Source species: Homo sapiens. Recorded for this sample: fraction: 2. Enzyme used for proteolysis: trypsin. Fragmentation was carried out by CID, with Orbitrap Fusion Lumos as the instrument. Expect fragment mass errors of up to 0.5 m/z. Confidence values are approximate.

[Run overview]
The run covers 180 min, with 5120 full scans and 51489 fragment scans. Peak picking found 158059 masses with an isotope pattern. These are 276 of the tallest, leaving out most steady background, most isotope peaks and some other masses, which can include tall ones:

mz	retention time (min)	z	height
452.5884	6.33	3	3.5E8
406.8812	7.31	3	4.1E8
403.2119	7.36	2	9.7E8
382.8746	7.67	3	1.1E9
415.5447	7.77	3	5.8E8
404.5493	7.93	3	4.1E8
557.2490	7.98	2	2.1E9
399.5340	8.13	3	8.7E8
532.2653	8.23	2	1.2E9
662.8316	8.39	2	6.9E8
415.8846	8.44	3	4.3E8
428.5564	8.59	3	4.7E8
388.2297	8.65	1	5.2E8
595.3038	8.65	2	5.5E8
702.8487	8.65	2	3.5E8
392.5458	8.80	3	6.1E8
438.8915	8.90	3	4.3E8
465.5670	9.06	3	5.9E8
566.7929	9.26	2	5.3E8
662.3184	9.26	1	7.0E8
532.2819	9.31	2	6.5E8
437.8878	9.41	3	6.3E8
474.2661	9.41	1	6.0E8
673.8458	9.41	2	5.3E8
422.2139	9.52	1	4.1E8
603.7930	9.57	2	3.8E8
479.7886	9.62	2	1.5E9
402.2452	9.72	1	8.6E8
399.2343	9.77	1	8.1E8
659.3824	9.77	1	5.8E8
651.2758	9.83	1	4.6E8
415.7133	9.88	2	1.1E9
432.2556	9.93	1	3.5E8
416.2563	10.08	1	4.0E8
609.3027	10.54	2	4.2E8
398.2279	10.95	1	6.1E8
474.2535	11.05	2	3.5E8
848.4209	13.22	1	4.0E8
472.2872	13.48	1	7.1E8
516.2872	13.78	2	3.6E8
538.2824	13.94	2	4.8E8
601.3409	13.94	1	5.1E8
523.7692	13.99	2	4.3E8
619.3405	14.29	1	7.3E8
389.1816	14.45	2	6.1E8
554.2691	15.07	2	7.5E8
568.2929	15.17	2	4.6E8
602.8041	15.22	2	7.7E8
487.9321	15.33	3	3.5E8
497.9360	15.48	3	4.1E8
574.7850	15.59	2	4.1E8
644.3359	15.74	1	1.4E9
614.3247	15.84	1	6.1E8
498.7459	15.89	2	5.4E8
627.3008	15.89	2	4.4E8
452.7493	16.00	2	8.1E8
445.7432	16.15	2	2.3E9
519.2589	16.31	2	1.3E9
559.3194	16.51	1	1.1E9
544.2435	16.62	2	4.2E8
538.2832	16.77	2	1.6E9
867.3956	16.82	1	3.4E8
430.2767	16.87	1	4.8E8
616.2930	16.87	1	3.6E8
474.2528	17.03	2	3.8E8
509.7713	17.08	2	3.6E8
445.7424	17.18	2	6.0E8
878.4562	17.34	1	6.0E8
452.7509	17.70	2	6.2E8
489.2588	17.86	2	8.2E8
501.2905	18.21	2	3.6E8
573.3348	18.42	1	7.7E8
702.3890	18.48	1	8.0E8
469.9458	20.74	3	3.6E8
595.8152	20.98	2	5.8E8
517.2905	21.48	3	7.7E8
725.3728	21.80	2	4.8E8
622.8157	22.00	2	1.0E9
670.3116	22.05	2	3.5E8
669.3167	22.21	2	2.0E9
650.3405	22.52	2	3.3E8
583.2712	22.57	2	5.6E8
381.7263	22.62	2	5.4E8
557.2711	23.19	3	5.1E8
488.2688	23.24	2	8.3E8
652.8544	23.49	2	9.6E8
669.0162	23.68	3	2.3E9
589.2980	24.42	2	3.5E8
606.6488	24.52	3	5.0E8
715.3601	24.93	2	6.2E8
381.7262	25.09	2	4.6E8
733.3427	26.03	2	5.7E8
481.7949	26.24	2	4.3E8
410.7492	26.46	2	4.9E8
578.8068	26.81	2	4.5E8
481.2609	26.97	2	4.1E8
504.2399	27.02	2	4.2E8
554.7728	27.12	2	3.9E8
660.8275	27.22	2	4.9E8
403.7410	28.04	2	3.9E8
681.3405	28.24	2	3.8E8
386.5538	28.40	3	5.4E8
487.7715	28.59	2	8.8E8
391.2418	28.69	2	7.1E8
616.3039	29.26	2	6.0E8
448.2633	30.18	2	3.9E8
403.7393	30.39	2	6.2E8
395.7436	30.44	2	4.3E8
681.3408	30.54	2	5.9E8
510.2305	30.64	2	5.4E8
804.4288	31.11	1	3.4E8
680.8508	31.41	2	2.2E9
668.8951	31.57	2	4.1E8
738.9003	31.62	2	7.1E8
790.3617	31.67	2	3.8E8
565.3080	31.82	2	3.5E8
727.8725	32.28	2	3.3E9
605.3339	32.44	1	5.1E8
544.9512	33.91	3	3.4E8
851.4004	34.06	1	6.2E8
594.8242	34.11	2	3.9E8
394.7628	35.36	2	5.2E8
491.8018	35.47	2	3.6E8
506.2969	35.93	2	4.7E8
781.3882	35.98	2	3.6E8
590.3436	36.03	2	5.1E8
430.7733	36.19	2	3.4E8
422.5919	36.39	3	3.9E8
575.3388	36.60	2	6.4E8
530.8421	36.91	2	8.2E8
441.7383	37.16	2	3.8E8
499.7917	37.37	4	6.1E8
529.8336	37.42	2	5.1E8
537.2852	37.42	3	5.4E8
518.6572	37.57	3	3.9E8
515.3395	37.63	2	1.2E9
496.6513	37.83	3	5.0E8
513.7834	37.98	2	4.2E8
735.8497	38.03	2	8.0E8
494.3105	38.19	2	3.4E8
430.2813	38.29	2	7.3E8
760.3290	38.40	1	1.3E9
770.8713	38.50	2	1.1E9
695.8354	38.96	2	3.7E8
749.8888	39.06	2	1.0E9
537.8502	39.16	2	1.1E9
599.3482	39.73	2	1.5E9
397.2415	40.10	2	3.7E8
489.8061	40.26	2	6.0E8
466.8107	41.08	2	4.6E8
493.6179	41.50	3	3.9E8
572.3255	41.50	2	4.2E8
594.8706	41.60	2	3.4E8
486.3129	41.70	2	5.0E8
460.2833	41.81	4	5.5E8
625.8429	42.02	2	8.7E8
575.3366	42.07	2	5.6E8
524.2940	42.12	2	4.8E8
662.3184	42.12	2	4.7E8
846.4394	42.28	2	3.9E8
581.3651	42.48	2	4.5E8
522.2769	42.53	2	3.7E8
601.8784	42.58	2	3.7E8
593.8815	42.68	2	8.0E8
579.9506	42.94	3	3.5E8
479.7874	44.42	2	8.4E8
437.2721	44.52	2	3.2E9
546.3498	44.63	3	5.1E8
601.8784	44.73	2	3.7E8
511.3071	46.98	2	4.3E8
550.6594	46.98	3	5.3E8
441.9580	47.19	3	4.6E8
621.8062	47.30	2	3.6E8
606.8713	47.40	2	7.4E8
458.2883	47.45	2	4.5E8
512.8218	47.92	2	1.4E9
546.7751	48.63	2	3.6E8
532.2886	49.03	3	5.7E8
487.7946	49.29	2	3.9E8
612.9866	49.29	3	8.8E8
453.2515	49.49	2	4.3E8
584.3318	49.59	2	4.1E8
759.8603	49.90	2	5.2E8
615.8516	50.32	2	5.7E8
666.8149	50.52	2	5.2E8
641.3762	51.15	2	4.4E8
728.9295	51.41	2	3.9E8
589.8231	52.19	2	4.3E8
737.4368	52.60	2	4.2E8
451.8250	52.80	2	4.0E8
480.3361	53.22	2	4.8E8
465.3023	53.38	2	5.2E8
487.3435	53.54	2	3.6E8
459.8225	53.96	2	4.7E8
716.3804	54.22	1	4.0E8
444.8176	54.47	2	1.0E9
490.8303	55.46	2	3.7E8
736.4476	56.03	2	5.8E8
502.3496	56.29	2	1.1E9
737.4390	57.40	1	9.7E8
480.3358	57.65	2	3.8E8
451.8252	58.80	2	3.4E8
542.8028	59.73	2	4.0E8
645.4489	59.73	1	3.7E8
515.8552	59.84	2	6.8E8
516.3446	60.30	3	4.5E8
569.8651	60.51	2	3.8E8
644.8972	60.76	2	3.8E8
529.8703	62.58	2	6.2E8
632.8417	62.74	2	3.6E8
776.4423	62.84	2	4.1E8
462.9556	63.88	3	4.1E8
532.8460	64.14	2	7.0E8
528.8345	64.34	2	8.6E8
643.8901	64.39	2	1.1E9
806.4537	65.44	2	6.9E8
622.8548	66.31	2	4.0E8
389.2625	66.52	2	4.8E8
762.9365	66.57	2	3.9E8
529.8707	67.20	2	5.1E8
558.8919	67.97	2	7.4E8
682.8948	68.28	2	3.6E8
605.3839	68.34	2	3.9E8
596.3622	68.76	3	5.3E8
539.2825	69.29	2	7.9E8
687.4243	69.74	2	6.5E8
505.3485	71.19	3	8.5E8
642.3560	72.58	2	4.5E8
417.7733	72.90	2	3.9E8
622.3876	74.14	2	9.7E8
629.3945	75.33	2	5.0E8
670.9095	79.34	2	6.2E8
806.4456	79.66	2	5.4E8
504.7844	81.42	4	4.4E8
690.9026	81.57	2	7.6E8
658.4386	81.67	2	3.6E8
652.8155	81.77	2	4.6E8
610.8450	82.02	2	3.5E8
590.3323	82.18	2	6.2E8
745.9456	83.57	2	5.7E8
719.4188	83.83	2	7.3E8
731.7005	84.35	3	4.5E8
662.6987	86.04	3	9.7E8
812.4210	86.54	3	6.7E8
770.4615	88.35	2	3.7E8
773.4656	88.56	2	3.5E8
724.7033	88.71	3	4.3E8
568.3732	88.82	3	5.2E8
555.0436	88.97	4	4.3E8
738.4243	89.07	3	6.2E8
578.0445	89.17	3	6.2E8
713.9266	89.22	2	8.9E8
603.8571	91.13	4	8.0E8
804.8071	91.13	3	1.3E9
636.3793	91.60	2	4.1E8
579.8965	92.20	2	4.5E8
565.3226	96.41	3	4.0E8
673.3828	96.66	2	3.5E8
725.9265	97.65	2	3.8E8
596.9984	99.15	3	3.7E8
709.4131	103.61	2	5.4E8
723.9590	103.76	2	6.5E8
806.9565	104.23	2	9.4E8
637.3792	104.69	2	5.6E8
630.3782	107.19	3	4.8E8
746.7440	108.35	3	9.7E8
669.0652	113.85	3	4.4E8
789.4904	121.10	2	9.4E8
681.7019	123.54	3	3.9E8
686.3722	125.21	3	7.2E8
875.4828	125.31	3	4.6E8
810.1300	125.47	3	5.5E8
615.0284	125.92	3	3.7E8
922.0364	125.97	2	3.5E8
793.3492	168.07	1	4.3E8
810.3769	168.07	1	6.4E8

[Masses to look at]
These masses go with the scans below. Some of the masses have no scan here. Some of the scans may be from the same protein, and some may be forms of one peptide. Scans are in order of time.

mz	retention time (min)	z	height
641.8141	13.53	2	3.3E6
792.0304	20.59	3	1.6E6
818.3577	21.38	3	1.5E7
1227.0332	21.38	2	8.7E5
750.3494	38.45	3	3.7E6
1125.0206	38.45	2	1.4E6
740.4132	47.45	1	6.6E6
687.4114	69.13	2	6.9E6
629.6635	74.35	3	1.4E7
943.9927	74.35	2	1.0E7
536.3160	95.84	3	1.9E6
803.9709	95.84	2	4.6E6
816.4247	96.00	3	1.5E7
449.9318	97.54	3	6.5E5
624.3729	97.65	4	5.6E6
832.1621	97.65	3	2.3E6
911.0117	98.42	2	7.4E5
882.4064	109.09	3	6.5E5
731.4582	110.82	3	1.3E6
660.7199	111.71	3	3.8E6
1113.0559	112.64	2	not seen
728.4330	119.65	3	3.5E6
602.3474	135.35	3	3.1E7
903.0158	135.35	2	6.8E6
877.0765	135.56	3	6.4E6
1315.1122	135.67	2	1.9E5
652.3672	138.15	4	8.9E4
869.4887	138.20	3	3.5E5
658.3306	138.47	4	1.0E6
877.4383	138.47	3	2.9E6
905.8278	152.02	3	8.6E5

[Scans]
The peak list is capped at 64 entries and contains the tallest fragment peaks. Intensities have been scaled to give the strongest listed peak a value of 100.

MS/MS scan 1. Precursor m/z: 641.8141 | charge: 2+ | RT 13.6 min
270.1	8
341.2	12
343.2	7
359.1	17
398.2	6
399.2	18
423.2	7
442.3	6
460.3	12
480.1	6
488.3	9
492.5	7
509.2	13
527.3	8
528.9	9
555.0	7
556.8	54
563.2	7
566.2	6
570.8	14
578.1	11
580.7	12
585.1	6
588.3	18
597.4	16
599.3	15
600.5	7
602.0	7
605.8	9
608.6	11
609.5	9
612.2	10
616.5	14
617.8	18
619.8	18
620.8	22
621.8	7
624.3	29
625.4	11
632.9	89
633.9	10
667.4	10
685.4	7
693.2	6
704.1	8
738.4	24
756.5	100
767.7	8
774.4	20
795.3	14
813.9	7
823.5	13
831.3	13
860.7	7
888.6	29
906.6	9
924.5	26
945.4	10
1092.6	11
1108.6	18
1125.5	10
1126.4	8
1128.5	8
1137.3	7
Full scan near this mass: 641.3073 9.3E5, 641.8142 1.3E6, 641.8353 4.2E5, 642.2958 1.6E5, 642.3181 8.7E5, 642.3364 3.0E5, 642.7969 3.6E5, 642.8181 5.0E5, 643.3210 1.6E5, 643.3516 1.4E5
Marked peaks: 509.2 (y4+); 667.4 (y6+); 795.3 (y7+); 398.2 (y7++); 924.5 (y8+); 359.1 (b1+); 488.3 (b2+); 616.5 (b3+); 774.4 (b5+); 831.3 (b6+); 945.4 (b7+); 1108.6 (b8+); 563.2 (y5-NH3+); 599.3 (b3-NH3+); 685.4 (b4-H2O+); 756.5 (b5-H2O+); 460.3 (a2+); 588.3 (a3+); 632.9 (prec-H2O++)
Best candidate: [+229.1629]-EEQSAGNYR
Confidence in the match: 0.99
Source protein: WD repeat-containing protein 19 (WDR19, Q8NEZ3)

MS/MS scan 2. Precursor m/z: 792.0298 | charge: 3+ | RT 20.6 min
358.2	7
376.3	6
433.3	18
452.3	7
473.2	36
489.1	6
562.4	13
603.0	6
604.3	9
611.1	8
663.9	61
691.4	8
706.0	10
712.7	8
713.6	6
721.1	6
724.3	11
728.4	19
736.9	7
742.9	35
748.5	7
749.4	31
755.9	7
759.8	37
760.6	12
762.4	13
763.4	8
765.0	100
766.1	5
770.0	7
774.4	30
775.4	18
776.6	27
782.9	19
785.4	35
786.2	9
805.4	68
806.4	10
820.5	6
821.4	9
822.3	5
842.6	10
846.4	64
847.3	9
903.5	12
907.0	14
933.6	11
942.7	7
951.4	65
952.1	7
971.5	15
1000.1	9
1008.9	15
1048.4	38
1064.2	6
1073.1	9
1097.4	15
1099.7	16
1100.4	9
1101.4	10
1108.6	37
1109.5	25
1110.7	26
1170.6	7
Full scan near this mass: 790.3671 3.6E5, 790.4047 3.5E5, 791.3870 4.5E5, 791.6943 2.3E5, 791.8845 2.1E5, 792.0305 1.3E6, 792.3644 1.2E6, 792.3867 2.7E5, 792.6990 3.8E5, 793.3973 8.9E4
Marked peaks: 376.3 (y1+); 433.3 (y2+); 562.4 (y3+); 691.4 (y4+); 805.4 (y5+); 1170.6 (y8+); 663.9 (y9++); 765.0 (y11++); 951.4 (y15++); 1008.9 (y16++); 358.2 (b1+); 473.2 (b2+); 846.4 (b6+); 1048.4 (b8+); 603.0 (b9++); 785.4 (b12++); 842.6 (b13++); 907.0 (b14++); 971.5 (b15++); 903.5 (y6-NH3+); 755.9 (y11-H2O++); 1000.1 (b16++ or y16-H2O++); 806.4 (y5+ isotope); 847.3 (b6+ isotope)
Best candidate: [+229.1629]-QN[+0.9840]GSNDSDRYSDNEEGK[+229.1629]
Confidence in the match: 0.98
Source protein: Lamina-associated polypeptide 2, isoform alpha (TMPO, P42166)

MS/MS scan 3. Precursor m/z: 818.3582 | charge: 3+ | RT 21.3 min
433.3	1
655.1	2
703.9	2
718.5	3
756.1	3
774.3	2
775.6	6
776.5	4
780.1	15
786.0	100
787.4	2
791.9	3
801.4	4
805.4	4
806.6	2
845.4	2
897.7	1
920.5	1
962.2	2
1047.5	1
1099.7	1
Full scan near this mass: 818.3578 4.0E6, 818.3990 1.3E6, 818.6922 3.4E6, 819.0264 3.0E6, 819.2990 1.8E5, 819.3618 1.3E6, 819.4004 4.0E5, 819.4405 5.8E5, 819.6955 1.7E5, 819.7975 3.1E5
Marked peaks: 433.3 (y2+); 805.4 (y5+); 920.5 (y6+); 845.4 (b6+); 1047.5 (b8+); 655.1 (y9-H3PO4++); 756.1 (y11-H3PO4++); 718.5 (b11-H3PO4++); 786.0 (prec-H3PO4+++); 806.6 (y5+ isotope)
Best candidate: [+229.1629]-QNGSNDSDRYS[+79.9663]DNEEGK[+229.1629]
Confidence in the match: 0.85
Source protein: Lamina-associated polypeptide 2, isoform alpha (TMPO, P42166)

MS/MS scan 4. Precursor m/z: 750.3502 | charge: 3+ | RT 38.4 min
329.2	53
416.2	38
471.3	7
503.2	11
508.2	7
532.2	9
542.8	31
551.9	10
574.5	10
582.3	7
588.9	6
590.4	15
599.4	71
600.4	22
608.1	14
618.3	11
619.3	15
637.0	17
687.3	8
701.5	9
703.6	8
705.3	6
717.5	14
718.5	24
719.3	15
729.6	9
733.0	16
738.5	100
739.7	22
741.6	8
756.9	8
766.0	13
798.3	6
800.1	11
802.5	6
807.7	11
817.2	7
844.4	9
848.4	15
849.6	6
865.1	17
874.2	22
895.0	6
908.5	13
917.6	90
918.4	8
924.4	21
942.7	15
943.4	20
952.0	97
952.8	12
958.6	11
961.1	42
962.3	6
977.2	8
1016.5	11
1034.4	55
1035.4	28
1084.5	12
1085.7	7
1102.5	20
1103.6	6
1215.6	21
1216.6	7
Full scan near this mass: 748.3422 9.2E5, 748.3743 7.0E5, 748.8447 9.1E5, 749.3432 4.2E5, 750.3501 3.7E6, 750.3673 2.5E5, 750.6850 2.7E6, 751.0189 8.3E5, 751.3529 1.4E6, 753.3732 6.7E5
Marked peaks: 329.2 (y3+); 416.2 (y4+); 503.2 (y5+); 618.3 (y6+); 719.3 (y7+); 848.4 (y8+); 1034.4 (y10+); 574.5 (y11++); 703.6 (y14++); 471.3 (b3+); 844.4 (b6+); 1102.5 (b9+); 1215.6 (b10+); 637.0 (b11++); 701.5 (b12++); 766.0 (b13++); 874.2 (b15++); 917.6 (b16++); 961.1 (b17++); 582.3 (b4-H2O+); 1084.5 (b9-H2O+); 599.4 (b10-H2O++); 756.9 (b13-H2O++); 865.1 (b15-H2O++); 908.5 (b16-H2O++); 952.0 (b17-H2O++); 849.6 (y8+ isotope); 1035.4 (y10+ isotope); 1103.6 (b9+ isotope); 1216.6 (b10+ isotope)
Best candidate: [+229.1629]-AVAEEDNGSIGEETDSSPGR
Confidence in the match: 0.99
Source protein: Stromal interaction molecule 1 (STIM1, Q13586)

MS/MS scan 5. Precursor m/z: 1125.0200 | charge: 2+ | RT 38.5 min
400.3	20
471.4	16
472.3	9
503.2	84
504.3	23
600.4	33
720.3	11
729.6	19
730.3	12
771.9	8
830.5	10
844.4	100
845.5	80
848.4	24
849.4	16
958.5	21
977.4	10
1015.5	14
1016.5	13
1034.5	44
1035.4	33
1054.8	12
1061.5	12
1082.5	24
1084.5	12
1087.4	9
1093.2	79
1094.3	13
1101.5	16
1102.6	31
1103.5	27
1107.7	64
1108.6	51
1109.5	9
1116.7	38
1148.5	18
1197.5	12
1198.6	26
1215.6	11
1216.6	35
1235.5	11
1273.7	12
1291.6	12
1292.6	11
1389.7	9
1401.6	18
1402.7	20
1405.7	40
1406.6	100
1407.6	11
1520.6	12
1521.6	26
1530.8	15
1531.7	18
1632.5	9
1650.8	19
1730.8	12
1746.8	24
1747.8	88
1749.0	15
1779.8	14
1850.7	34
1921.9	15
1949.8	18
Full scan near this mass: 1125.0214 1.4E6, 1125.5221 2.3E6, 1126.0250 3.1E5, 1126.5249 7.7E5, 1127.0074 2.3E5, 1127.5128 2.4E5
Same neutral mass as scan 4, in a different charge state and at about the same time. Recurring here: that scan's b3+, b6+, b9+, b10+, y5+, y8+ and y10+.
Marked peaks: 503.2 (y5+); 848.4 (y8+); 977.4 (y9+); 1034.5 (y10+); 1291.6 (y13+); 1405.7 (y14+); 1520.6 (y15+); 400.3 (b2+); 471.4 (b3+); 600.4 (b4+); 844.4 (b6+); 958.5 (b7+); 1015.5 (b8+); 1102.6 (b9+); 1215.6 (b10+); 1401.6 (b12+); 1530.8 (b13+); 1746.8 (b15+); 830.5 (y8-H2O+); 1084.5 (b9-H2O+); 1197.5 (b10-H2O+); 1198.6 (b10-NH3+); 504.3 (y5+ isotope); 849.4 (y8+ isotope); 1035.4 (y10+ isotope); 1103.5 (b9+ isotope); 1292.6 (y13+ isotope); 1402.7 (b12+ isotope); 1531.7 (b13+ isotope)
Best candidate: [+229.1629]-AVAEEDNGSIGEETDSSPGR
Confidence in the match: 0.99
Source protein: Stromal interaction molecule 1 (STIM1, Q13586)

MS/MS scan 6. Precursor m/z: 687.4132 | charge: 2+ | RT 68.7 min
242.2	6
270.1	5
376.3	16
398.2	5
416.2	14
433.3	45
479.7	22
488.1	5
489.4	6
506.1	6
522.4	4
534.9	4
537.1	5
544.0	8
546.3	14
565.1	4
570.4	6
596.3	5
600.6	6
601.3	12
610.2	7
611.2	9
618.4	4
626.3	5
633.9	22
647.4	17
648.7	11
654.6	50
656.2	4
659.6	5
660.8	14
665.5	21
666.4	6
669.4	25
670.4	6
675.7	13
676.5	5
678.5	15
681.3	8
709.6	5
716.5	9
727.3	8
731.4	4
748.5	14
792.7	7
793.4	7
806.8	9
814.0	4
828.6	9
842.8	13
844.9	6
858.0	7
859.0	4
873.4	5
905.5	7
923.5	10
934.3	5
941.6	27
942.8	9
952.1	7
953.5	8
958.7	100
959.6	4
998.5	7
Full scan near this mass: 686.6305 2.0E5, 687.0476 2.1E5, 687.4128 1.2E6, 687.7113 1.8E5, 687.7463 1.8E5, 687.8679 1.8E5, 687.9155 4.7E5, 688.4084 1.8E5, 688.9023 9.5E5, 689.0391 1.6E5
Marked peaks: 376.3 (y1+); 433.3 (y2+); 546.3 (y3+); 647.4 (y4+); 748.5 (y5+); 958.7 (y7+); 544.0 (y8++); 600.6 (y9++); 416.2 (b4+); 626.3 (b6+); 727.3 (b7+); 828.6 (b8+); 998.5 (b10+); 731.4 (y5-NH3+); 270.1 (b3-H2O+); 398.2 (b4-H2O+); 923.5 (b9-H2O+); 941.6 (b9+ or y7-NH3+); 678.5 (prec-H2O++); 959.6 (y7+ isotope)
Best candidate: SSLQPITTLGK[+229.1629]
Confidence in the match: 0.99
Source protein: Inactive tyrosine-protein kinase 7 (PTK7, Q13308)

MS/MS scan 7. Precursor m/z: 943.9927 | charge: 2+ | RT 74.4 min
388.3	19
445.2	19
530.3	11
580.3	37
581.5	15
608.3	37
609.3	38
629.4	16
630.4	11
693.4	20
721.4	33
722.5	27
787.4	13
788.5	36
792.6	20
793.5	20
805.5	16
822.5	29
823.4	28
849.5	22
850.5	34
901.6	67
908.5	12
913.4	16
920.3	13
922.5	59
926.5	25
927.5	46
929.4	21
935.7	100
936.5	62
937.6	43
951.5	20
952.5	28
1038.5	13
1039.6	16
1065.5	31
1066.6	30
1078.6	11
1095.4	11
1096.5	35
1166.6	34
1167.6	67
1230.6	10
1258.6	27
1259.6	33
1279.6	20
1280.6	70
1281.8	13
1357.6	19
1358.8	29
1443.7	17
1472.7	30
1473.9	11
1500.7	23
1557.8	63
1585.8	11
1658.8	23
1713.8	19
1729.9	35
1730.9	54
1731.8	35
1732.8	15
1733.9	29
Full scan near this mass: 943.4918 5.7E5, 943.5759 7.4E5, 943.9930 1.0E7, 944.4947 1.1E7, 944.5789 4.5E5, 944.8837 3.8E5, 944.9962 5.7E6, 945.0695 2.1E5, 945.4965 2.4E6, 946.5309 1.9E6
Marked peaks: 530.3 (y4+); 629.4 (y5+); 849.5 (y7+); 936.5 (y8+); 1065.5 (y9+); 1166.6 (y10+); 1279.6 (y11+); 388.3 (b2+); 445.2 (b3+); 608.3 (b4+); 721.4 (b5+); 822.5 (b6+); 951.5 (b7+); 1038.5 (b8+); 1095.4 (b9+); 1258.6 (b10+); 1357.6 (b11+); 693.4 (a5+); 1230.6 (a10+); 937.6 (y8+ isotope)
Best candidate: [+229.1629]-TGGYLTESGYVNLQR
Confidence in the match: 0.99
Source protein: 5'-3' exoribonuclease 2 (XRN2, Q9H0D6)

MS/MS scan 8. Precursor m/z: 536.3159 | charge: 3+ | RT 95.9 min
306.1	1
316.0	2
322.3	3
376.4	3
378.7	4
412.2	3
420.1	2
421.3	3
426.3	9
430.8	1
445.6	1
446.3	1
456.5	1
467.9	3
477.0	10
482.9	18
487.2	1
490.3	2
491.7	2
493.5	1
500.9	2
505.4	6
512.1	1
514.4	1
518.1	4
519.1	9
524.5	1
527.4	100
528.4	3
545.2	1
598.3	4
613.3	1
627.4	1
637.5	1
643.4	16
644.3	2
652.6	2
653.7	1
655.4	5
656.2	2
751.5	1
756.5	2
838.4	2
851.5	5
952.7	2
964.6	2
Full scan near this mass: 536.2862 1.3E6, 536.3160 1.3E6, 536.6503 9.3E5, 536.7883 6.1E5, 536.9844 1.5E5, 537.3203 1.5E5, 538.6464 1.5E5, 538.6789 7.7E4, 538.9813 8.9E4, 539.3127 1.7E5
Marked peaks: 643.4 (y5+); 322.3 (y5++); 756.5 (y6+); 378.7 (y6++); 477.0 (y8++); 505.4 (y9++); 598.3 (b4+); 655.4 (b5+); 851.5 (b7+); 426.3 (b7++); 482.9 (b8++); 838.4 (y7-NH3+); 467.9 (y8-H2O++); 644.3 (y5+ isotope); 656.2 (b5+ isotope)
Best candidate: [+229.1629]-TPGIGPVLPLEER
Confidence in the match: 0.90
Source protein: FYVE, RhoGEF and PH domain-containing protein 4 (FGD4, Q96M96)

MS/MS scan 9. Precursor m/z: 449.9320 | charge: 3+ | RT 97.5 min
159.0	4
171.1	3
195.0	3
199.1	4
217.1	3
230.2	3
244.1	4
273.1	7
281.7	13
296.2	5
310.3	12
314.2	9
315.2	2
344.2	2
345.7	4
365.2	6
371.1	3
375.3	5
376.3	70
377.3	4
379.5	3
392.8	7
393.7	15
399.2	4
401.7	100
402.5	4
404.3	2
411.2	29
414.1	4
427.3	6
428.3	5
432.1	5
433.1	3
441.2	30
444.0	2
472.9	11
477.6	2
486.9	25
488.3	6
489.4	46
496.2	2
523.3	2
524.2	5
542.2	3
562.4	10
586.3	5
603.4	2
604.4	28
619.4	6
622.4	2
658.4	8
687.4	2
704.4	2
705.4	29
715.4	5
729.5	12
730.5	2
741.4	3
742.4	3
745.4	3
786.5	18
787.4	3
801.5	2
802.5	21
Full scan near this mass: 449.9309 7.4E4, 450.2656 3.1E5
Marked peaks: 376.3 (y1+); 562.4 (y2+); 281.7 (y2++); 619.4 (y3+); 310.3 (y3++); 345.7 (y4++); 658.4 (b3+); 729.5 (b4+); 365.2 (b4++); 786.5 (b5+); 393.7 (b5++); 486.9 (b6++); 401.7 (y5-H2O++ or y5-NH3++); 159.0 (immonium W); 377.3 (y1+ isotope); 730.5 (b4+ isotope); 787.4 (b5+ isotope)
Best candidate: [+229.1629]-LWEAGWK[+229.1629]
Confidence in the match: 0.90
Source protein: 5'-3' exoribonuclease 2 (XRN2, Q9H0D6)

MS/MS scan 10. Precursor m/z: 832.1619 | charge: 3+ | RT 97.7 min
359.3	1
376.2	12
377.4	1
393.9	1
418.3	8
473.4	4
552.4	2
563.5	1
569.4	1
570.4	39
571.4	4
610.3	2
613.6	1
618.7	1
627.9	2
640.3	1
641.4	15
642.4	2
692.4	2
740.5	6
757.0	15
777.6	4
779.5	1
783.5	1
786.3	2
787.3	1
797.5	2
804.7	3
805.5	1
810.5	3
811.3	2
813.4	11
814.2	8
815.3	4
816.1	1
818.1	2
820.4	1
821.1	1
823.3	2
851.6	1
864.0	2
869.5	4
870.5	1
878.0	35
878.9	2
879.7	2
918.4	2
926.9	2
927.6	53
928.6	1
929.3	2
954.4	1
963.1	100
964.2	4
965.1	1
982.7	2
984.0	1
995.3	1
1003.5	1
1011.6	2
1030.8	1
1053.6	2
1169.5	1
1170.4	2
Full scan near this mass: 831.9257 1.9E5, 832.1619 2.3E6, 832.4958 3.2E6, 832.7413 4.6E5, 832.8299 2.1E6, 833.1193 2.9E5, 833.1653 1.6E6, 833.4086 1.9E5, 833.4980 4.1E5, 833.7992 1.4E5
Marked peaks: 376.2 (y1+); 473.4 (y2+); 570.4 (y3+); 641.4 (y4+); 740.5 (y5+); 869.5 (y6+); 777.6 (y12++); 692.4 (b9++); 757.0 (b10++); 813.4 (b11++); 878.0 (b12++); 927.6 (b13++); 963.1 (b14++); 804.7 (b11-H2O++); 377.4 (y1+ isotope); 642.4 (y4+ isotope); 870.5 (y6+ isotope)
Best candidate: [+229.1629]-EAGK[+229.1629]PLSIEEIEVAPPK[+229.1629]
Confidence in the match: 0.99
Source protein: Alcohol dehydrogenase class-3 (ADH5, P11766)

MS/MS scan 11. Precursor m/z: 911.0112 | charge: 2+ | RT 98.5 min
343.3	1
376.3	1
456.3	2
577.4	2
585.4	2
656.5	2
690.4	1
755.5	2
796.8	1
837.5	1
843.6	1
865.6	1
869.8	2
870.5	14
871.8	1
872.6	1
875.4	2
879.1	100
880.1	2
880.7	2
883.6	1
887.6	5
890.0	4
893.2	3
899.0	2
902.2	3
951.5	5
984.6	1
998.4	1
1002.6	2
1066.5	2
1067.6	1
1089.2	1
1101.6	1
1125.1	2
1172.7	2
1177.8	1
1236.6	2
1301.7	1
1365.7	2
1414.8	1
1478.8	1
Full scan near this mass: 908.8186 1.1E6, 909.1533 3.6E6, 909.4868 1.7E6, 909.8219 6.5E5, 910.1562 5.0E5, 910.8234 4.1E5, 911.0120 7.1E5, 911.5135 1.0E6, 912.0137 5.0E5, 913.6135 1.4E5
Marked peaks: 376.3 (y1+); 577.4 (y3+); 690.4 (y4+); 837.5 (y5+); 951.5 (y6+); 585.4 (b3+); 656.5 (b4+); 755.5 (b5+); 870.5 (b6+); 984.6 (b7+); 902.2 (prec-H2O++)
Best candidate: [+229.1629]-LIEAVDNM[+15.9949]LSNK[+229.1629]
Confidence in the match: 0.99
Source protein: EH domain-containing protein 4 (EHD4, Q9H223)

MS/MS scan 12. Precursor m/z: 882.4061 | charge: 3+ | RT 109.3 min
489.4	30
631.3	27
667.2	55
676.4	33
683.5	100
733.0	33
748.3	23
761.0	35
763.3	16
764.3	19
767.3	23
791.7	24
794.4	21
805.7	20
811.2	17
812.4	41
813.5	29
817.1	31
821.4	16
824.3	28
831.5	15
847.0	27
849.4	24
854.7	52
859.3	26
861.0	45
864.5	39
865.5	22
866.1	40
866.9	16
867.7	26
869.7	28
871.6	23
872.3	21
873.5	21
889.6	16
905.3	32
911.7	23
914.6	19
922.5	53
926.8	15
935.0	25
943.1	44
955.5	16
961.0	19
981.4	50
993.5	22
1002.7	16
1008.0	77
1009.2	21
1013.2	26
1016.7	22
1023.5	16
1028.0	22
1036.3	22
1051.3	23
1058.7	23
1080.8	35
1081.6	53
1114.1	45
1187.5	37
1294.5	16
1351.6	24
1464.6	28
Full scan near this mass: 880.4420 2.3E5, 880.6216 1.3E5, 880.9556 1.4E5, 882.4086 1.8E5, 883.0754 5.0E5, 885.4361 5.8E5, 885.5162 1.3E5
Marked peaks: 631.3 (y5+); 794.4 (y6+); 922.5 (y7+); 1294.5 (y10+); 805.7 (y13++); 889.6 (b6+); 1036.3 (b7+); 1351.6 (b10+); 676.4 (b10++); 1464.6 (b11+); 733.0 (b11++); 1008.0 (b15++); 1058.7 (b16++); 1187.5 (b18++); 872.3 (b6-NH3+); 667.2 (b10-H2O++); 748.3 (a5+)
Best candidate: [+229.1629]-GDMDQIM[+15.9949]ESVLC[+57.0215]VQYTEEPR
Confidence in the match: 0.70
Not ruled out: [+229.1629]-GDM[+15.9949]DQIMESVLC[+57.0215]VQYTEEPR, 0.20
The site of the modification is ambiguous.
Source protein: DnaJ homolog subfamily C member 9 (DNAJC9, Q8WXX5)

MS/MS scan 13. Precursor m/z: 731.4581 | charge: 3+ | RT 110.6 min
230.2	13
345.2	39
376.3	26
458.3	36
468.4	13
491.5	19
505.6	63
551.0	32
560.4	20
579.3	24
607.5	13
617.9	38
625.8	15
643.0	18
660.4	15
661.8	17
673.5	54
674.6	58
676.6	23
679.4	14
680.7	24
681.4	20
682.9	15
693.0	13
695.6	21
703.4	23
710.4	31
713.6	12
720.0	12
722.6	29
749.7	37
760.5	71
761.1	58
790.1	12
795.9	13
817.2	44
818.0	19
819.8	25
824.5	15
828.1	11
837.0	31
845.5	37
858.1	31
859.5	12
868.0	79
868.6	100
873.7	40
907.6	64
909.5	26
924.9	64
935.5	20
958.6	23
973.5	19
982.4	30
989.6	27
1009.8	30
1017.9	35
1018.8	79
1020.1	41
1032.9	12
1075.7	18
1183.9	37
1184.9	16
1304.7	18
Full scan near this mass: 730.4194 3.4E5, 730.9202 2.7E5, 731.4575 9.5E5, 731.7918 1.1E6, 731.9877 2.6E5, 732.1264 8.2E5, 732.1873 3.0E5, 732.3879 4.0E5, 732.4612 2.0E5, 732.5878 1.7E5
Marked peaks: 376.3 (y1+); 560.4 (y3+); 673.5 (y4+); 845.5 (y6+); 958.6 (y7+); 1183.9 (y9+); 819.8 (y11++); 868.0 (y12++); 579.3 (y12+++); 924.9 (y13++); 345.2 (b1+); 458.3 (b2+); 1009.8 (b5+); 505.6 (b5++); 617.9 (b7++); 674.6 (b8++); 760.5 (b10++); 817.2 (b11++); 873.7 (b12++); 909.5 (b13++); 1184.9 (y9+ isotope)
Best candidate: [+229.1629]-DLPPK[+229.1629]PQLGDLLAK[+229.1629]
Confidence in the match: 0.99
Source protein: Arf-GAP with SH3 domain, ANK repeat and PH domain-containing protein 1 (ASAP1, Q9ULH1)

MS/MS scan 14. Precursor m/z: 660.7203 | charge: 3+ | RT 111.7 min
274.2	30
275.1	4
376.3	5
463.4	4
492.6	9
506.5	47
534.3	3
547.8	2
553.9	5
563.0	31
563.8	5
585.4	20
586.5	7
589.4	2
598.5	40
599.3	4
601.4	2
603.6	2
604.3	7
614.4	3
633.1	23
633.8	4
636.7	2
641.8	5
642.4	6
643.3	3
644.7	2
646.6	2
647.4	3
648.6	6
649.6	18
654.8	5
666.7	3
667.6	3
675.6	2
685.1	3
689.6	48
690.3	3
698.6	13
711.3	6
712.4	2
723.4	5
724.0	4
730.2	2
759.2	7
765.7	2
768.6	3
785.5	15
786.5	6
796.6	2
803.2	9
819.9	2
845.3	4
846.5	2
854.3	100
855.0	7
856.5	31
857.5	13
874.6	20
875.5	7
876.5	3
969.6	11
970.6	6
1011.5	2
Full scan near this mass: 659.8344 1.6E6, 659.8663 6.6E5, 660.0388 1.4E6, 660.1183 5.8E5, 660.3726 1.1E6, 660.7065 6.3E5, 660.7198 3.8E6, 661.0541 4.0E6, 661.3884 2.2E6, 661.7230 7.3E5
Marked peaks: 274.2 (y2+); 585.4 (y5+); 785.5 (y7+); 856.5 (y8+); 969.6 (y9+); 874.6 (b6+); 1011.5 (b7+); 506.5 (b7++); 563.0 (b8++); 598.5 (b9++); 698.6 (b11++); 796.6 (b13++); 854.3 (b14++); 633.1 (b10-H2O++); 689.6 (b11-H2O++); 586.5 (y5+ isotope); 786.5 (y7+ isotope); 857.5 (y8+ isotope); 875.5 (b6+ isotope); 970.6 (y9+ isotope)
Best candidate: [+229.1629]-LTPLGYHLASLPVDVR
Confidence in the match: 0.99
Source protein: Putative ATP-dependent RNA helicase DHX57 (DHX57, Q6P158)

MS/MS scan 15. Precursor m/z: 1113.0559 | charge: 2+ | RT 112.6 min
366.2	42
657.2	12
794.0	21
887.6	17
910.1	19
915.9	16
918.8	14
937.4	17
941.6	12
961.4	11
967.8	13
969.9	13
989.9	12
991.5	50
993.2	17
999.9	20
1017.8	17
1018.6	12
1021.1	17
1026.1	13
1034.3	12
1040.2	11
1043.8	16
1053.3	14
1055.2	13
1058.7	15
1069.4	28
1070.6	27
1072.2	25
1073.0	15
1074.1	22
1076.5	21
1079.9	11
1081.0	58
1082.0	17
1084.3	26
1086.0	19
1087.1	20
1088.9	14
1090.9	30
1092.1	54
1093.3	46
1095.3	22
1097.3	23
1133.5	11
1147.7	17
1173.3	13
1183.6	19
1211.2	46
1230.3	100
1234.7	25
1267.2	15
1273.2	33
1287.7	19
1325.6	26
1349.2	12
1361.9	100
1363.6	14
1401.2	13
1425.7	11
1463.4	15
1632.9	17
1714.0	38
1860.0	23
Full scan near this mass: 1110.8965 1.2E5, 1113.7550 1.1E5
Marked peaks: 887.6 (y8+); 1133.5 (y10+); 1234.7 (y11+); 969.9 (y17++); 991.5 (b7+); 1425.7 (b11+)
Best candidate: [+229.1629]-GMESLEDTFVSQANALQR
Confidence in the match: 0.90
Source protein: Putative ATP-dependent RNA helicase DHX57 (DHX57, Q6P158)

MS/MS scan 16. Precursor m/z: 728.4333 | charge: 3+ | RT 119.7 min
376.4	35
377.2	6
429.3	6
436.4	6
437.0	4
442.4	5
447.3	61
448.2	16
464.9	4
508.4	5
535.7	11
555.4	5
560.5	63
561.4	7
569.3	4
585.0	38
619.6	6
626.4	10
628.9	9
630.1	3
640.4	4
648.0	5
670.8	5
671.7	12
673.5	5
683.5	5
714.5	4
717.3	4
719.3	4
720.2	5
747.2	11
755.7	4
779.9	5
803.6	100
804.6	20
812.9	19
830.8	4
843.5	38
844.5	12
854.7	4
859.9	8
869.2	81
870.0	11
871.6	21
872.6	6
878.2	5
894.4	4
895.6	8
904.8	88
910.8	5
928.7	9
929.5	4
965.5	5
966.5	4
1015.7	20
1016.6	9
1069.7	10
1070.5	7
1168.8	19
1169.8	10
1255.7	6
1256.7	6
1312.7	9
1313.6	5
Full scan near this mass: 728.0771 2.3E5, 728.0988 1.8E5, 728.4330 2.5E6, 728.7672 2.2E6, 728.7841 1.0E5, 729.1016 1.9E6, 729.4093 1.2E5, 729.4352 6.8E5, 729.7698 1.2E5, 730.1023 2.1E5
Marked peaks: 376.4 (y1+); 447.3 (y2+); 560.5 (y3+); 673.5 (y4+); 871.6 (y6+); 436.4 (y6++); 928.7 (y7+); 464.9 (y7++); 1015.7 (y8+); 508.4 (y8++); 442.4 (b2+); 555.4 (b3+); 626.4 (b4+); 683.5 (b5+); 843.5 (b6+); 1069.7 (b8+); 535.7 (b8++); 1168.8 (b9+); 585.0 (b9++); 1255.7 (b10+); 1312.7 (b11+); 812.9 (b14++); 869.2 (b15++); 904.8 (b16++); 429.3 (y2-H2O+); 648.0 (b11-H2O++); 803.6 (b14-H2O++); 895.6 (b16-H2O++); 448.2 (y2+ isotope); 561.4 (y3+ isotope); 844.5 (b6+ isotope); 872.6 (y6+ isotope); 929.5 (y7+ isotope); 1016.6 (y8+ isotope); 1070.5 (b8+ isotope); 1169.8 (b9+ isotope); 1313.6 (b11+ isotope)
Best candidate: [+229.1629]-IVLAGC[+57.0215]PEVSGPTLLAK[+229.1629]
Confidence in the match: 0.99
Source protein: Trans-3-hydroxy-L-proline dehydratase (L3HYPDH, Q96EM0)

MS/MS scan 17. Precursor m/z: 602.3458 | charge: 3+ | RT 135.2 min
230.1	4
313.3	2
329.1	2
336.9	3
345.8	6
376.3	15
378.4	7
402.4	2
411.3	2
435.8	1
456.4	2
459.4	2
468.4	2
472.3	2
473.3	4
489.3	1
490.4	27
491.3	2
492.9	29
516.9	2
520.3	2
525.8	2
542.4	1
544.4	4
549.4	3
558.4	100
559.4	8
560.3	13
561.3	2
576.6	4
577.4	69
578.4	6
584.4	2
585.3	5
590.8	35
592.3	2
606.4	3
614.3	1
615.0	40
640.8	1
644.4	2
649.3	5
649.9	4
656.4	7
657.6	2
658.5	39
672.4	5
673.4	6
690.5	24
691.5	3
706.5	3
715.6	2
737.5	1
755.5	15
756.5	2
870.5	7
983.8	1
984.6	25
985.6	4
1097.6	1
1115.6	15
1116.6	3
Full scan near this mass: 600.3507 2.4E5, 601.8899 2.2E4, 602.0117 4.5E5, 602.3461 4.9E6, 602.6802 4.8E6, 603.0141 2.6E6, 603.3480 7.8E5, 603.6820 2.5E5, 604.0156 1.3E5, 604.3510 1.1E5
Relative to scan 11, this peptide measures about 15.99 Da lighter. Recurring here: scan 11's b3+, b4+, b5+, b6+, b7+, y1+, y3+ and y4+.
Marked peaks: 376.3 (y1+); 490.4 (y2+); 577.4 (y3+); 690.5 (y4+); 345.8 (y4++); 585.3 (b3+); 656.4 (b4+); 755.5 (b5+); 870.5 (b6+); 984.6 (b7+); 492.9 (b7++); 1115.6 (b8+); 558.4 (b8++); 615.0 (b9++); 658.5 (b10++); 715.6 (b11++); 473.3 (y2-NH3+); 560.3 (y3-NH3+); 672.4 (y4-H2O+); 673.4 (y4-NH3+); 549.4 (b8-H2O++); 706.5 (b11-H2O++); 491.3 (y2+ isotope); 561.3 (y3-NH3+ isotope); 578.4 (y3+ isotope); 657.6 (b4+ isotope); 691.5 (y4+ isotope); 756.5 (b5+ isotope); 985.6 (b7+ isotope); 1116.6 (b8+ isotope)
Best candidate: [+229.1629]-LIEAVDNMLSNK[+229.1629]
Confidence in the match: 0.99
Source protein: EH domain-containing protein 4 (EHD4, Q9H223)

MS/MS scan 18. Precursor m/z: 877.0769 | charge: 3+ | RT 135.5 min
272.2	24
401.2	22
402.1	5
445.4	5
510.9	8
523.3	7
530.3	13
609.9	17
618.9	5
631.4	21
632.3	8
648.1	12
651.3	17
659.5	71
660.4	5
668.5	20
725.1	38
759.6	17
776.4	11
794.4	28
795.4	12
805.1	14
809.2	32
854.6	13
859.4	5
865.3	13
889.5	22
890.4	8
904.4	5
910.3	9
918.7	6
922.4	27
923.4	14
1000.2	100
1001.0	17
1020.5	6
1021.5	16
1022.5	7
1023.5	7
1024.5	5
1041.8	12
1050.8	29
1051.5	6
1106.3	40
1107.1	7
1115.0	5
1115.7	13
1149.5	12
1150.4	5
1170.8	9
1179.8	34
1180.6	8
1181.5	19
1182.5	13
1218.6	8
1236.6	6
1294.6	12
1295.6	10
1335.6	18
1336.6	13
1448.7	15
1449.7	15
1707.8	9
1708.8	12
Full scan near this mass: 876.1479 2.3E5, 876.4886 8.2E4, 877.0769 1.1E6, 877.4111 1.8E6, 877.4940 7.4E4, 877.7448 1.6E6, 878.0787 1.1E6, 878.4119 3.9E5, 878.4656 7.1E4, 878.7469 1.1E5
Marked peaks: 272.2 (y2+); 401.2 (y3+); 530.3 (y4+); 631.4 (y5+); 794.4 (y6+); 922.4 (y7+); 1021.5 (y8+); 1181.5 (y9+); 1294.6 (y10+); 776.4 (b5+); 889.5 (b6+); 445.4 (b6++); 1020.5 (b7+); 510.9 (b7++); 1149.5 (b8+); 1236.6 (b9+); 618.9 (b9++); 1335.6 (b10+); 668.5 (b10++); 1448.7 (b11+); 725.1 (b11++); 805.1 (b12++); 1707.8 (b13+); 854.6 (b13++); 1000.2 (b15++); 1050.8 (b16++); 1179.8 (b18++); 904.4 (y7-H2O+); 1218.6 (b9-H2O+); 659.5 (b10-H2O++); 1041.8 (b16-H2O++); 1106.3 (b17-H2O++); 632.3 (y5+ isotope); 795.4 (y6+ isotope); 890.4 (b6+ isotope); 923.4 (y7+ isotope); 1022.5 (y8+ isotope); 1150.4 (b8+ isotope); 1182.5 (y9+ isotope); 1295.6 (y10+ isotope); 1336.6 (b10+ isotope); 1449.7 (b11+ isotope)
Best candidate: [+229.1629]-GDMDQIMESVLC[+57.0215]VQYTEEPR
Confidence in the match: 0.99
Source protein: DnaJ homolog subfamily C member 9 (DNAJC9, Q8WXX5)

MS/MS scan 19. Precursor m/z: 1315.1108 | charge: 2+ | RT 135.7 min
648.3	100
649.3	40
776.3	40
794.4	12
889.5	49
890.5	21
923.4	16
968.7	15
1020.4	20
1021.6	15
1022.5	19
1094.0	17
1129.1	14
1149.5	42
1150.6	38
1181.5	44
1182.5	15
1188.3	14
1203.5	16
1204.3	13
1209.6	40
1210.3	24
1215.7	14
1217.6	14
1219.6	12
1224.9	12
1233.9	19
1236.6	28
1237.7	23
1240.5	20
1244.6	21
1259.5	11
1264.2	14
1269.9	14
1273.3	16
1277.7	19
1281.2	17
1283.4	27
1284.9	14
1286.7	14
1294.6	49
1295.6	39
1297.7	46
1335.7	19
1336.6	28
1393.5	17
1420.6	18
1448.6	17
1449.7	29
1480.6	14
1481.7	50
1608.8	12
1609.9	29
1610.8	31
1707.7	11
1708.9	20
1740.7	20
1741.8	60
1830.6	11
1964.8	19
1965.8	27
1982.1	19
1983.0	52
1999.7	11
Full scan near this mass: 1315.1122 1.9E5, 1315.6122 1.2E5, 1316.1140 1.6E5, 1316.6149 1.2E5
Same neutral mass as scan 18, at another charge and at about the same time. Recurring here: that scan's b8+, b9+, b10+, b11+, b13+, y6+, y9+ and y10+.
Marked peaks: 794.4 (y6+); 1181.5 (y9+); 1294.6 (y10+); 1480.6 (y12+); 1609.9 (y13+); 1740.7 (y14+); 1982.1 (y16+); 648.3 (b4+); 776.3 (b5+); 889.5 (b6+); 1020.4 (b7+); 1149.5 (b8+); 1236.6 (b9+); 1335.7 (b10+); 1448.6 (b11+); 1608.8 (b12+); 1707.7 (b13+); 1219.6 (b9-NH3+); 649.3 (b4+ isotope); 890.5 (b6+ isotope); 1150.6 (b8+ isotope); 1182.5 (y9+ isotope); 1237.7 (b9+ isotope); 1295.6 (y10+ isotope); 1610.8 (y13+ isotope)
Best candidate: [+229.1629]-GDMDQIMESVLC[+57.0215]VQYTEEPR
Confidence in the match: 0.99
Source protein: DnaJ homolog subfamily C member 9 (DNAJC9, Q8WXX5)

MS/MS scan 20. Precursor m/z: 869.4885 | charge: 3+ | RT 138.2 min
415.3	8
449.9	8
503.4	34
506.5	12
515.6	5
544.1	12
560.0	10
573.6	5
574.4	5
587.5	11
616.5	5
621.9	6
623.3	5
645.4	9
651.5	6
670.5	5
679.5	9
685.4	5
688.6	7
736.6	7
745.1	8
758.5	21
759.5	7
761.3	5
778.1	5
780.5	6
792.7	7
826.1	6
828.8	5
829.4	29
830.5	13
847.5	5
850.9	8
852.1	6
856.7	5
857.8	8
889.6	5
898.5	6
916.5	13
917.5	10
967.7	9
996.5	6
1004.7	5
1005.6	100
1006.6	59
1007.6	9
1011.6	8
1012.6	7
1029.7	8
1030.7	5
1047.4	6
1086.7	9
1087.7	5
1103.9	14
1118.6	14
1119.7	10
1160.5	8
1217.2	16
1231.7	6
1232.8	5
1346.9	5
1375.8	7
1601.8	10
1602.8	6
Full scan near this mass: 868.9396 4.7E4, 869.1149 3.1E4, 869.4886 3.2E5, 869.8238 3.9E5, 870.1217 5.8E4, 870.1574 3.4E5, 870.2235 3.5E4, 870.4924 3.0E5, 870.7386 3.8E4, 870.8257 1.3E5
Marked peaks: 651.5 (y5+); 780.5 (y6+); 1005.6 (y8+); 503.4 (y8++); 1118.6 (y9+); 560.0 (y9++); 1231.7 (y10+); 616.5 (y10++); 1346.9 (y11+); 449.9 (y11+++); 889.6 (y16++); 645.4 (b4+); 758.5 (b5+); 829.4 (b6+); 415.3 (b6++); 916.5 (b7+); 1029.7 (b8+); 1086.7 (b9+); 544.1 (b9++); 1375.8 (b12+); 688.6 (b12++); 745.1 (b13++); 1601.8 (b14+); 1103.9 (b19++); 1160.5 (b20++); 898.5 (b7-H2O+); 1011.6 (b8-H2O+); 621.9 (b11-H2O++); 679.5 (b12-H2O++); 792.7 (b14-H2O++); 587.5 (b10++ or y16-H2O+++); 759.5 (b5+ isotope); 830.5 (b6+ isotope); 917.5 (b7+ isotope); 1006.6 (y8+ isotope); 1030.7 (b8+ isotope); 1087.7 (b9+ isotope); 1119.7 (y9+ isotope); 1232.8 (y10+ isotope); 1602.8 (b14+ isotope)
Best candidate: [+229.1629]-ALC[+57.0215]AIASLGSSDLLPQEHILLR
Confidence in the match: 0.99
Source protein: AP-4 complex accessory subunit Tepsin (TEPSIN, Q96N21)

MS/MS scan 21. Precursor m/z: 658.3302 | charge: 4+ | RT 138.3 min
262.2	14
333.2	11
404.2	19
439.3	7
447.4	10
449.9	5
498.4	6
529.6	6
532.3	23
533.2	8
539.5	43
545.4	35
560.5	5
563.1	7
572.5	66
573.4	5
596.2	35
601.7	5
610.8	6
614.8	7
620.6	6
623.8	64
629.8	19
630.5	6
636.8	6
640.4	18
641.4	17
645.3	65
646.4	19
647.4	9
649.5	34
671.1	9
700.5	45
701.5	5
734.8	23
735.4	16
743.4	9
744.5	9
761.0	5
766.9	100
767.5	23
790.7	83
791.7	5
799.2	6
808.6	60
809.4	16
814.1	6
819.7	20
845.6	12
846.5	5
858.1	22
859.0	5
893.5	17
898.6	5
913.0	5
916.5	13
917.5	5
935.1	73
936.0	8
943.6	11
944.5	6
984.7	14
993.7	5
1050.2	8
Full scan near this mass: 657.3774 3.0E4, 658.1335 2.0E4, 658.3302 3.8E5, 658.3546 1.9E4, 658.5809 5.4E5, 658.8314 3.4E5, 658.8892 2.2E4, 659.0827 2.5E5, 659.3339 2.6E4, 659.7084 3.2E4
Marked peaks: 262.2 (y2+); 333.2 (y3+); 404.2 (y4+); 532.3 (y5+); 645.3 (y6+); 845.6 (y8+); 916.5 (y9+); 761.0 (y14++); 539.5 (b3+); 498.4 (b8++); 671.1 (b11++); 734.8 (b12++); 808.6 (b13++); 858.1 (b14++); 893.5 (b15++); 993.7 (b17++); 1050.2 (b18++); 898.6 (y9-H2O+); 935.1 (b16-H2O++); 984.7 (b17-H2O++); 533.2 (y5+ isotope); 646.4 (y6+ isotope); 846.5 (y8+ isotope); 917.5 (y9+ isotope)
Best candidate: [+229.1629]-DGHADAAQDTEQFVATVLQAASR
Confidence in the match: 0.99
Source protein: Integrator complex assembly factor BRAT1 (BRAT1, Q6PJG6)

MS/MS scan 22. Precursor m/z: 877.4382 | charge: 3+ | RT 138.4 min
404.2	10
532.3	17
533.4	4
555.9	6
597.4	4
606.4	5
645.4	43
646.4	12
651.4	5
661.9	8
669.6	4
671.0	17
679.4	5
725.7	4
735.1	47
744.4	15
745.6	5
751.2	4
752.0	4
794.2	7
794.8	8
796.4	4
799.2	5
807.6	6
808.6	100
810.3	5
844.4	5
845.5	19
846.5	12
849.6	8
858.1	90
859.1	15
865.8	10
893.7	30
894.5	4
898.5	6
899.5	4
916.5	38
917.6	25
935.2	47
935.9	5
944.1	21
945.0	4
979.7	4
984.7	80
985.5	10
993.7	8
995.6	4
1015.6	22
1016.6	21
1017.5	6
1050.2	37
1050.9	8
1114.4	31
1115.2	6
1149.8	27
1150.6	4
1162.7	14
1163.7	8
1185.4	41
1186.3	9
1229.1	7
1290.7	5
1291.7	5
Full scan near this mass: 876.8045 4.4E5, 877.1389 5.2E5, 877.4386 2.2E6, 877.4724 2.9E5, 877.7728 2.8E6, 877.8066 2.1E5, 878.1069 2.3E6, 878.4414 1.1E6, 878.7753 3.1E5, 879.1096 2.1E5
Same neutral mass as scan 21, at another charge and at about the same time. Shared peaks include that scan's b15++, b17++, b18++, y4+, y5+, y6+, y8+ and y9+.
Marked peaks: 404.2 (y4+); 532.3 (y5+); 645.4 (y6+); 744.4 (y7+); 845.5 (y8+); 916.5 (y9+); 1015.6 (y10+); 1162.7 (y11+); 1290.7 (y12+); 796.4 (b6+); 995.6 (b8+); 555.9 (b9++); 606.4 (b10++); 671.0 (b11++); 735.1 (b12++); 808.6 (b13++); 858.1 (b14++); 893.7 (b15++); 944.1 (b16++); 993.7 (b17++); 1050.2 (b18++); 1114.4 (b19++); 1149.8 (b20++); 1185.4 (b21++); 898.5 (y9-H2O+); 661.9 (b11-H2O++); 984.7 (b17-H2O++); 533.4 (y5+ isotope); 646.4 (y6+ isotope); 745.6 (y7+ isotope); 846.5 (y8+ isotope); 917.6 (y9+ isotope); 1163.7 (y11+ isotope)
Best candidate: [+229.1629]-DGHADAAQDTEQFVATVLQAASR
Confidence in the match: 0.99
Source protein: Integrator complex assembly factor BRAT1 (BRAT1, Q6PJG6)

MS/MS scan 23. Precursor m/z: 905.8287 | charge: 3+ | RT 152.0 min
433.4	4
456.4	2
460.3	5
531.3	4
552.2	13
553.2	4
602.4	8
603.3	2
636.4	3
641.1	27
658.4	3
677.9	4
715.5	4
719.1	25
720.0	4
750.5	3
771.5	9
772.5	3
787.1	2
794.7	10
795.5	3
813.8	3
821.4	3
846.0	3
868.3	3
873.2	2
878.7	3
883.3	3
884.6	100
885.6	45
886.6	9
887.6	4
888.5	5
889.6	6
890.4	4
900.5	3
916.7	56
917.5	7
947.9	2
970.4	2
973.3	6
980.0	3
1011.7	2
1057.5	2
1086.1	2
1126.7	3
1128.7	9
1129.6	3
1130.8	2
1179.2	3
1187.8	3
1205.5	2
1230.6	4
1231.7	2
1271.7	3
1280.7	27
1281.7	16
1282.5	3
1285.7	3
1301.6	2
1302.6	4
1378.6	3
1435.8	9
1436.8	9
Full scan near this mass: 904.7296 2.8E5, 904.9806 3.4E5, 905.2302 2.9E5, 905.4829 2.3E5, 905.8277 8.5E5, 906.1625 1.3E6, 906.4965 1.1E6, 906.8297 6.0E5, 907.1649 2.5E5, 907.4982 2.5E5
Marked peaks: 460.3 (y4+); 531.3 (y5+); 602.4 (y6+); 715.5 (y7+); 900.5 (y9+); 1126.7 (y11+); 1280.7 (y13+); 641.1 (y13++); 719.1 (y14++); 794.7 (y15++); 916.7 (y17++); 456.4 (b2+); 658.4 (b4+); 771.5 (b5+); 884.6 (b6+); 1128.7 (b8+); 1435.8 (b10+); 1057.5 (b17++); 1179.2 (b20++); 603.3 (y6+ isotope); 772.5 (b5+ isotope); 885.6 (b6+ isotope); 1129.6 (b8+ isotope); 1281.7 (y13+ isotope)
Best candidate: [+229.1629]-ILSDLLPFC[+47.9847]RPGPEGQLAATALR
Confidence in the match: 0.85
Source protein: Rho guanine nucleotide exchange factor 1 (ARHGEF1, Q92888)

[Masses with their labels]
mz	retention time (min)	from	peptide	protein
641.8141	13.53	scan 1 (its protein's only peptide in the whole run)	[+229.1629]-EEQSAGNYR	WDR19 (rests on one peptide)
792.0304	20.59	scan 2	[+229.1629]-QN[+0.9840]GSNDSDRYSDNEEGK[+229.1629]	TMPO
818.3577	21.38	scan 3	[+229.1629]-QNGSNDSDRYS[+79.9663]DNEEGK[+229.1629]	TMPO
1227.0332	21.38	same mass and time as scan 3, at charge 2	[+229.1629]-QNGSNDSDRYS[+79.9663]DNEEGK[+229.1629]	TMPO
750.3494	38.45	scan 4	[+229.1629]-AVAEEDNGSIGEETDSSPGR	STIM1
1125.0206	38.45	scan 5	[+229.1629]-AVAEEDNGSIGEETDSSPGR	STIM1
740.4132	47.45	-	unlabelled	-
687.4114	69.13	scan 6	SSLQPITTLGK[+229.1629]	PTK7
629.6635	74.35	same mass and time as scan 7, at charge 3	[+229.1629]-TGGYLTESGYVNLQR	XRN2
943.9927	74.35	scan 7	[+229.1629]-TGGYLTESGYVNLQR	XRN2
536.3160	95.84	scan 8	[+229.1629]-TPGIGPVLPLEER	FGD4
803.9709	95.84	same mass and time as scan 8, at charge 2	[+229.1629]-TPGIGPVLPLEER	FGD4
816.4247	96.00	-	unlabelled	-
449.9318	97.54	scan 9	[+229.1629]-LWEAGWK[+229.1629]	XRN2
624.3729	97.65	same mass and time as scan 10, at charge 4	[+229.1629]-EAGK[+229.1629]PLSIEEIEVAPPK[+229.1629]	ADH5
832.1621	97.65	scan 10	[+229.1629]-EAGK[+229.1629]PLSIEEIEVAPPK[+229.1629]	ADH5
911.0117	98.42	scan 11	[+229.1629]-LIEAVDNM[+15.9949]LSNK[+229.1629]	EHD4
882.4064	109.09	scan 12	[+229.1629]-GDMDQIM[+15.9949]ESVLC[+57.0215]VQYTEEPR (site uncertain)	DNAJC9
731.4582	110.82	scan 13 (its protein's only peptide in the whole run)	[+229.1629]-DLPPK[+229.1629]PQLGDLLAK[+229.1629]	ASAP1 (rests on one peptide)
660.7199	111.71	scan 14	[+229.1629]-LTPLGYHLASLPVDVR	DHX57
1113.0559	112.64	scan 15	[+229.1629]-GMESLEDTFVSQANALQR	DHX57
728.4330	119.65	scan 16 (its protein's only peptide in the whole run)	[+229.1629]-IVLAGC[+57.0215]PEVSGPTLLAK[+229.1629]	L3HYPDH (rests on one peptide)
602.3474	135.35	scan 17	[+229.1629]-LIEAVDNMLSNK[+229.1629]	EHD4
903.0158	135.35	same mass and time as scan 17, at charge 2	[+229.1629]-LIEAVDNMLSNK[+229.1629]	EHD4
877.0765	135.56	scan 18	[+229.1629]-GDMDQIMESVLC[+57.0215]VQYTEEPR	DNAJC9
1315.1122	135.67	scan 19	[+229.1629]-GDMDQIMESVLC[+57.0215]VQYTEEPR	DNAJC9
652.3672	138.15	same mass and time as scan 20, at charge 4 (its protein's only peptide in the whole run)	[+229.1629]-ALC[+57.0215]AIASLGSSDLLPQEHILLR	TEPSIN (rests on one peptide)
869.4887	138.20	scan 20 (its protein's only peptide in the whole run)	[+229.1629]-ALC[+57.0215]AIASLGSSDLLPQEHILLR	TEPSIN (rests on one peptide)
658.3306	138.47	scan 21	[+229.1629]-DGHADAAQDTEQFVATVLQAASR	BRAT1
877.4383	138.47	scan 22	[+229.1629]-DGHADAAQDTEQFVATVLQAASR	BRAT1
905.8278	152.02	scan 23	[+229.1629]-ILSDLLPFC[+47.9847]RPGPEGQLAATALR	ARHGEF1

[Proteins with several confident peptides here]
- Scans 7 and 9: 2 peptides of 5'-3' exoribonuclease 2 (XRN2, Q9H0D6). These scans cover residues 374-388 and 511-517 of its 950 residues.
- Scans 14 and 15: 2 peptides of Putative ATP-dependent RNA helicase DHX57 (DHX57, Q6P158). These scans cover residues 944-961 and 1052-1067 of its 1386 residues.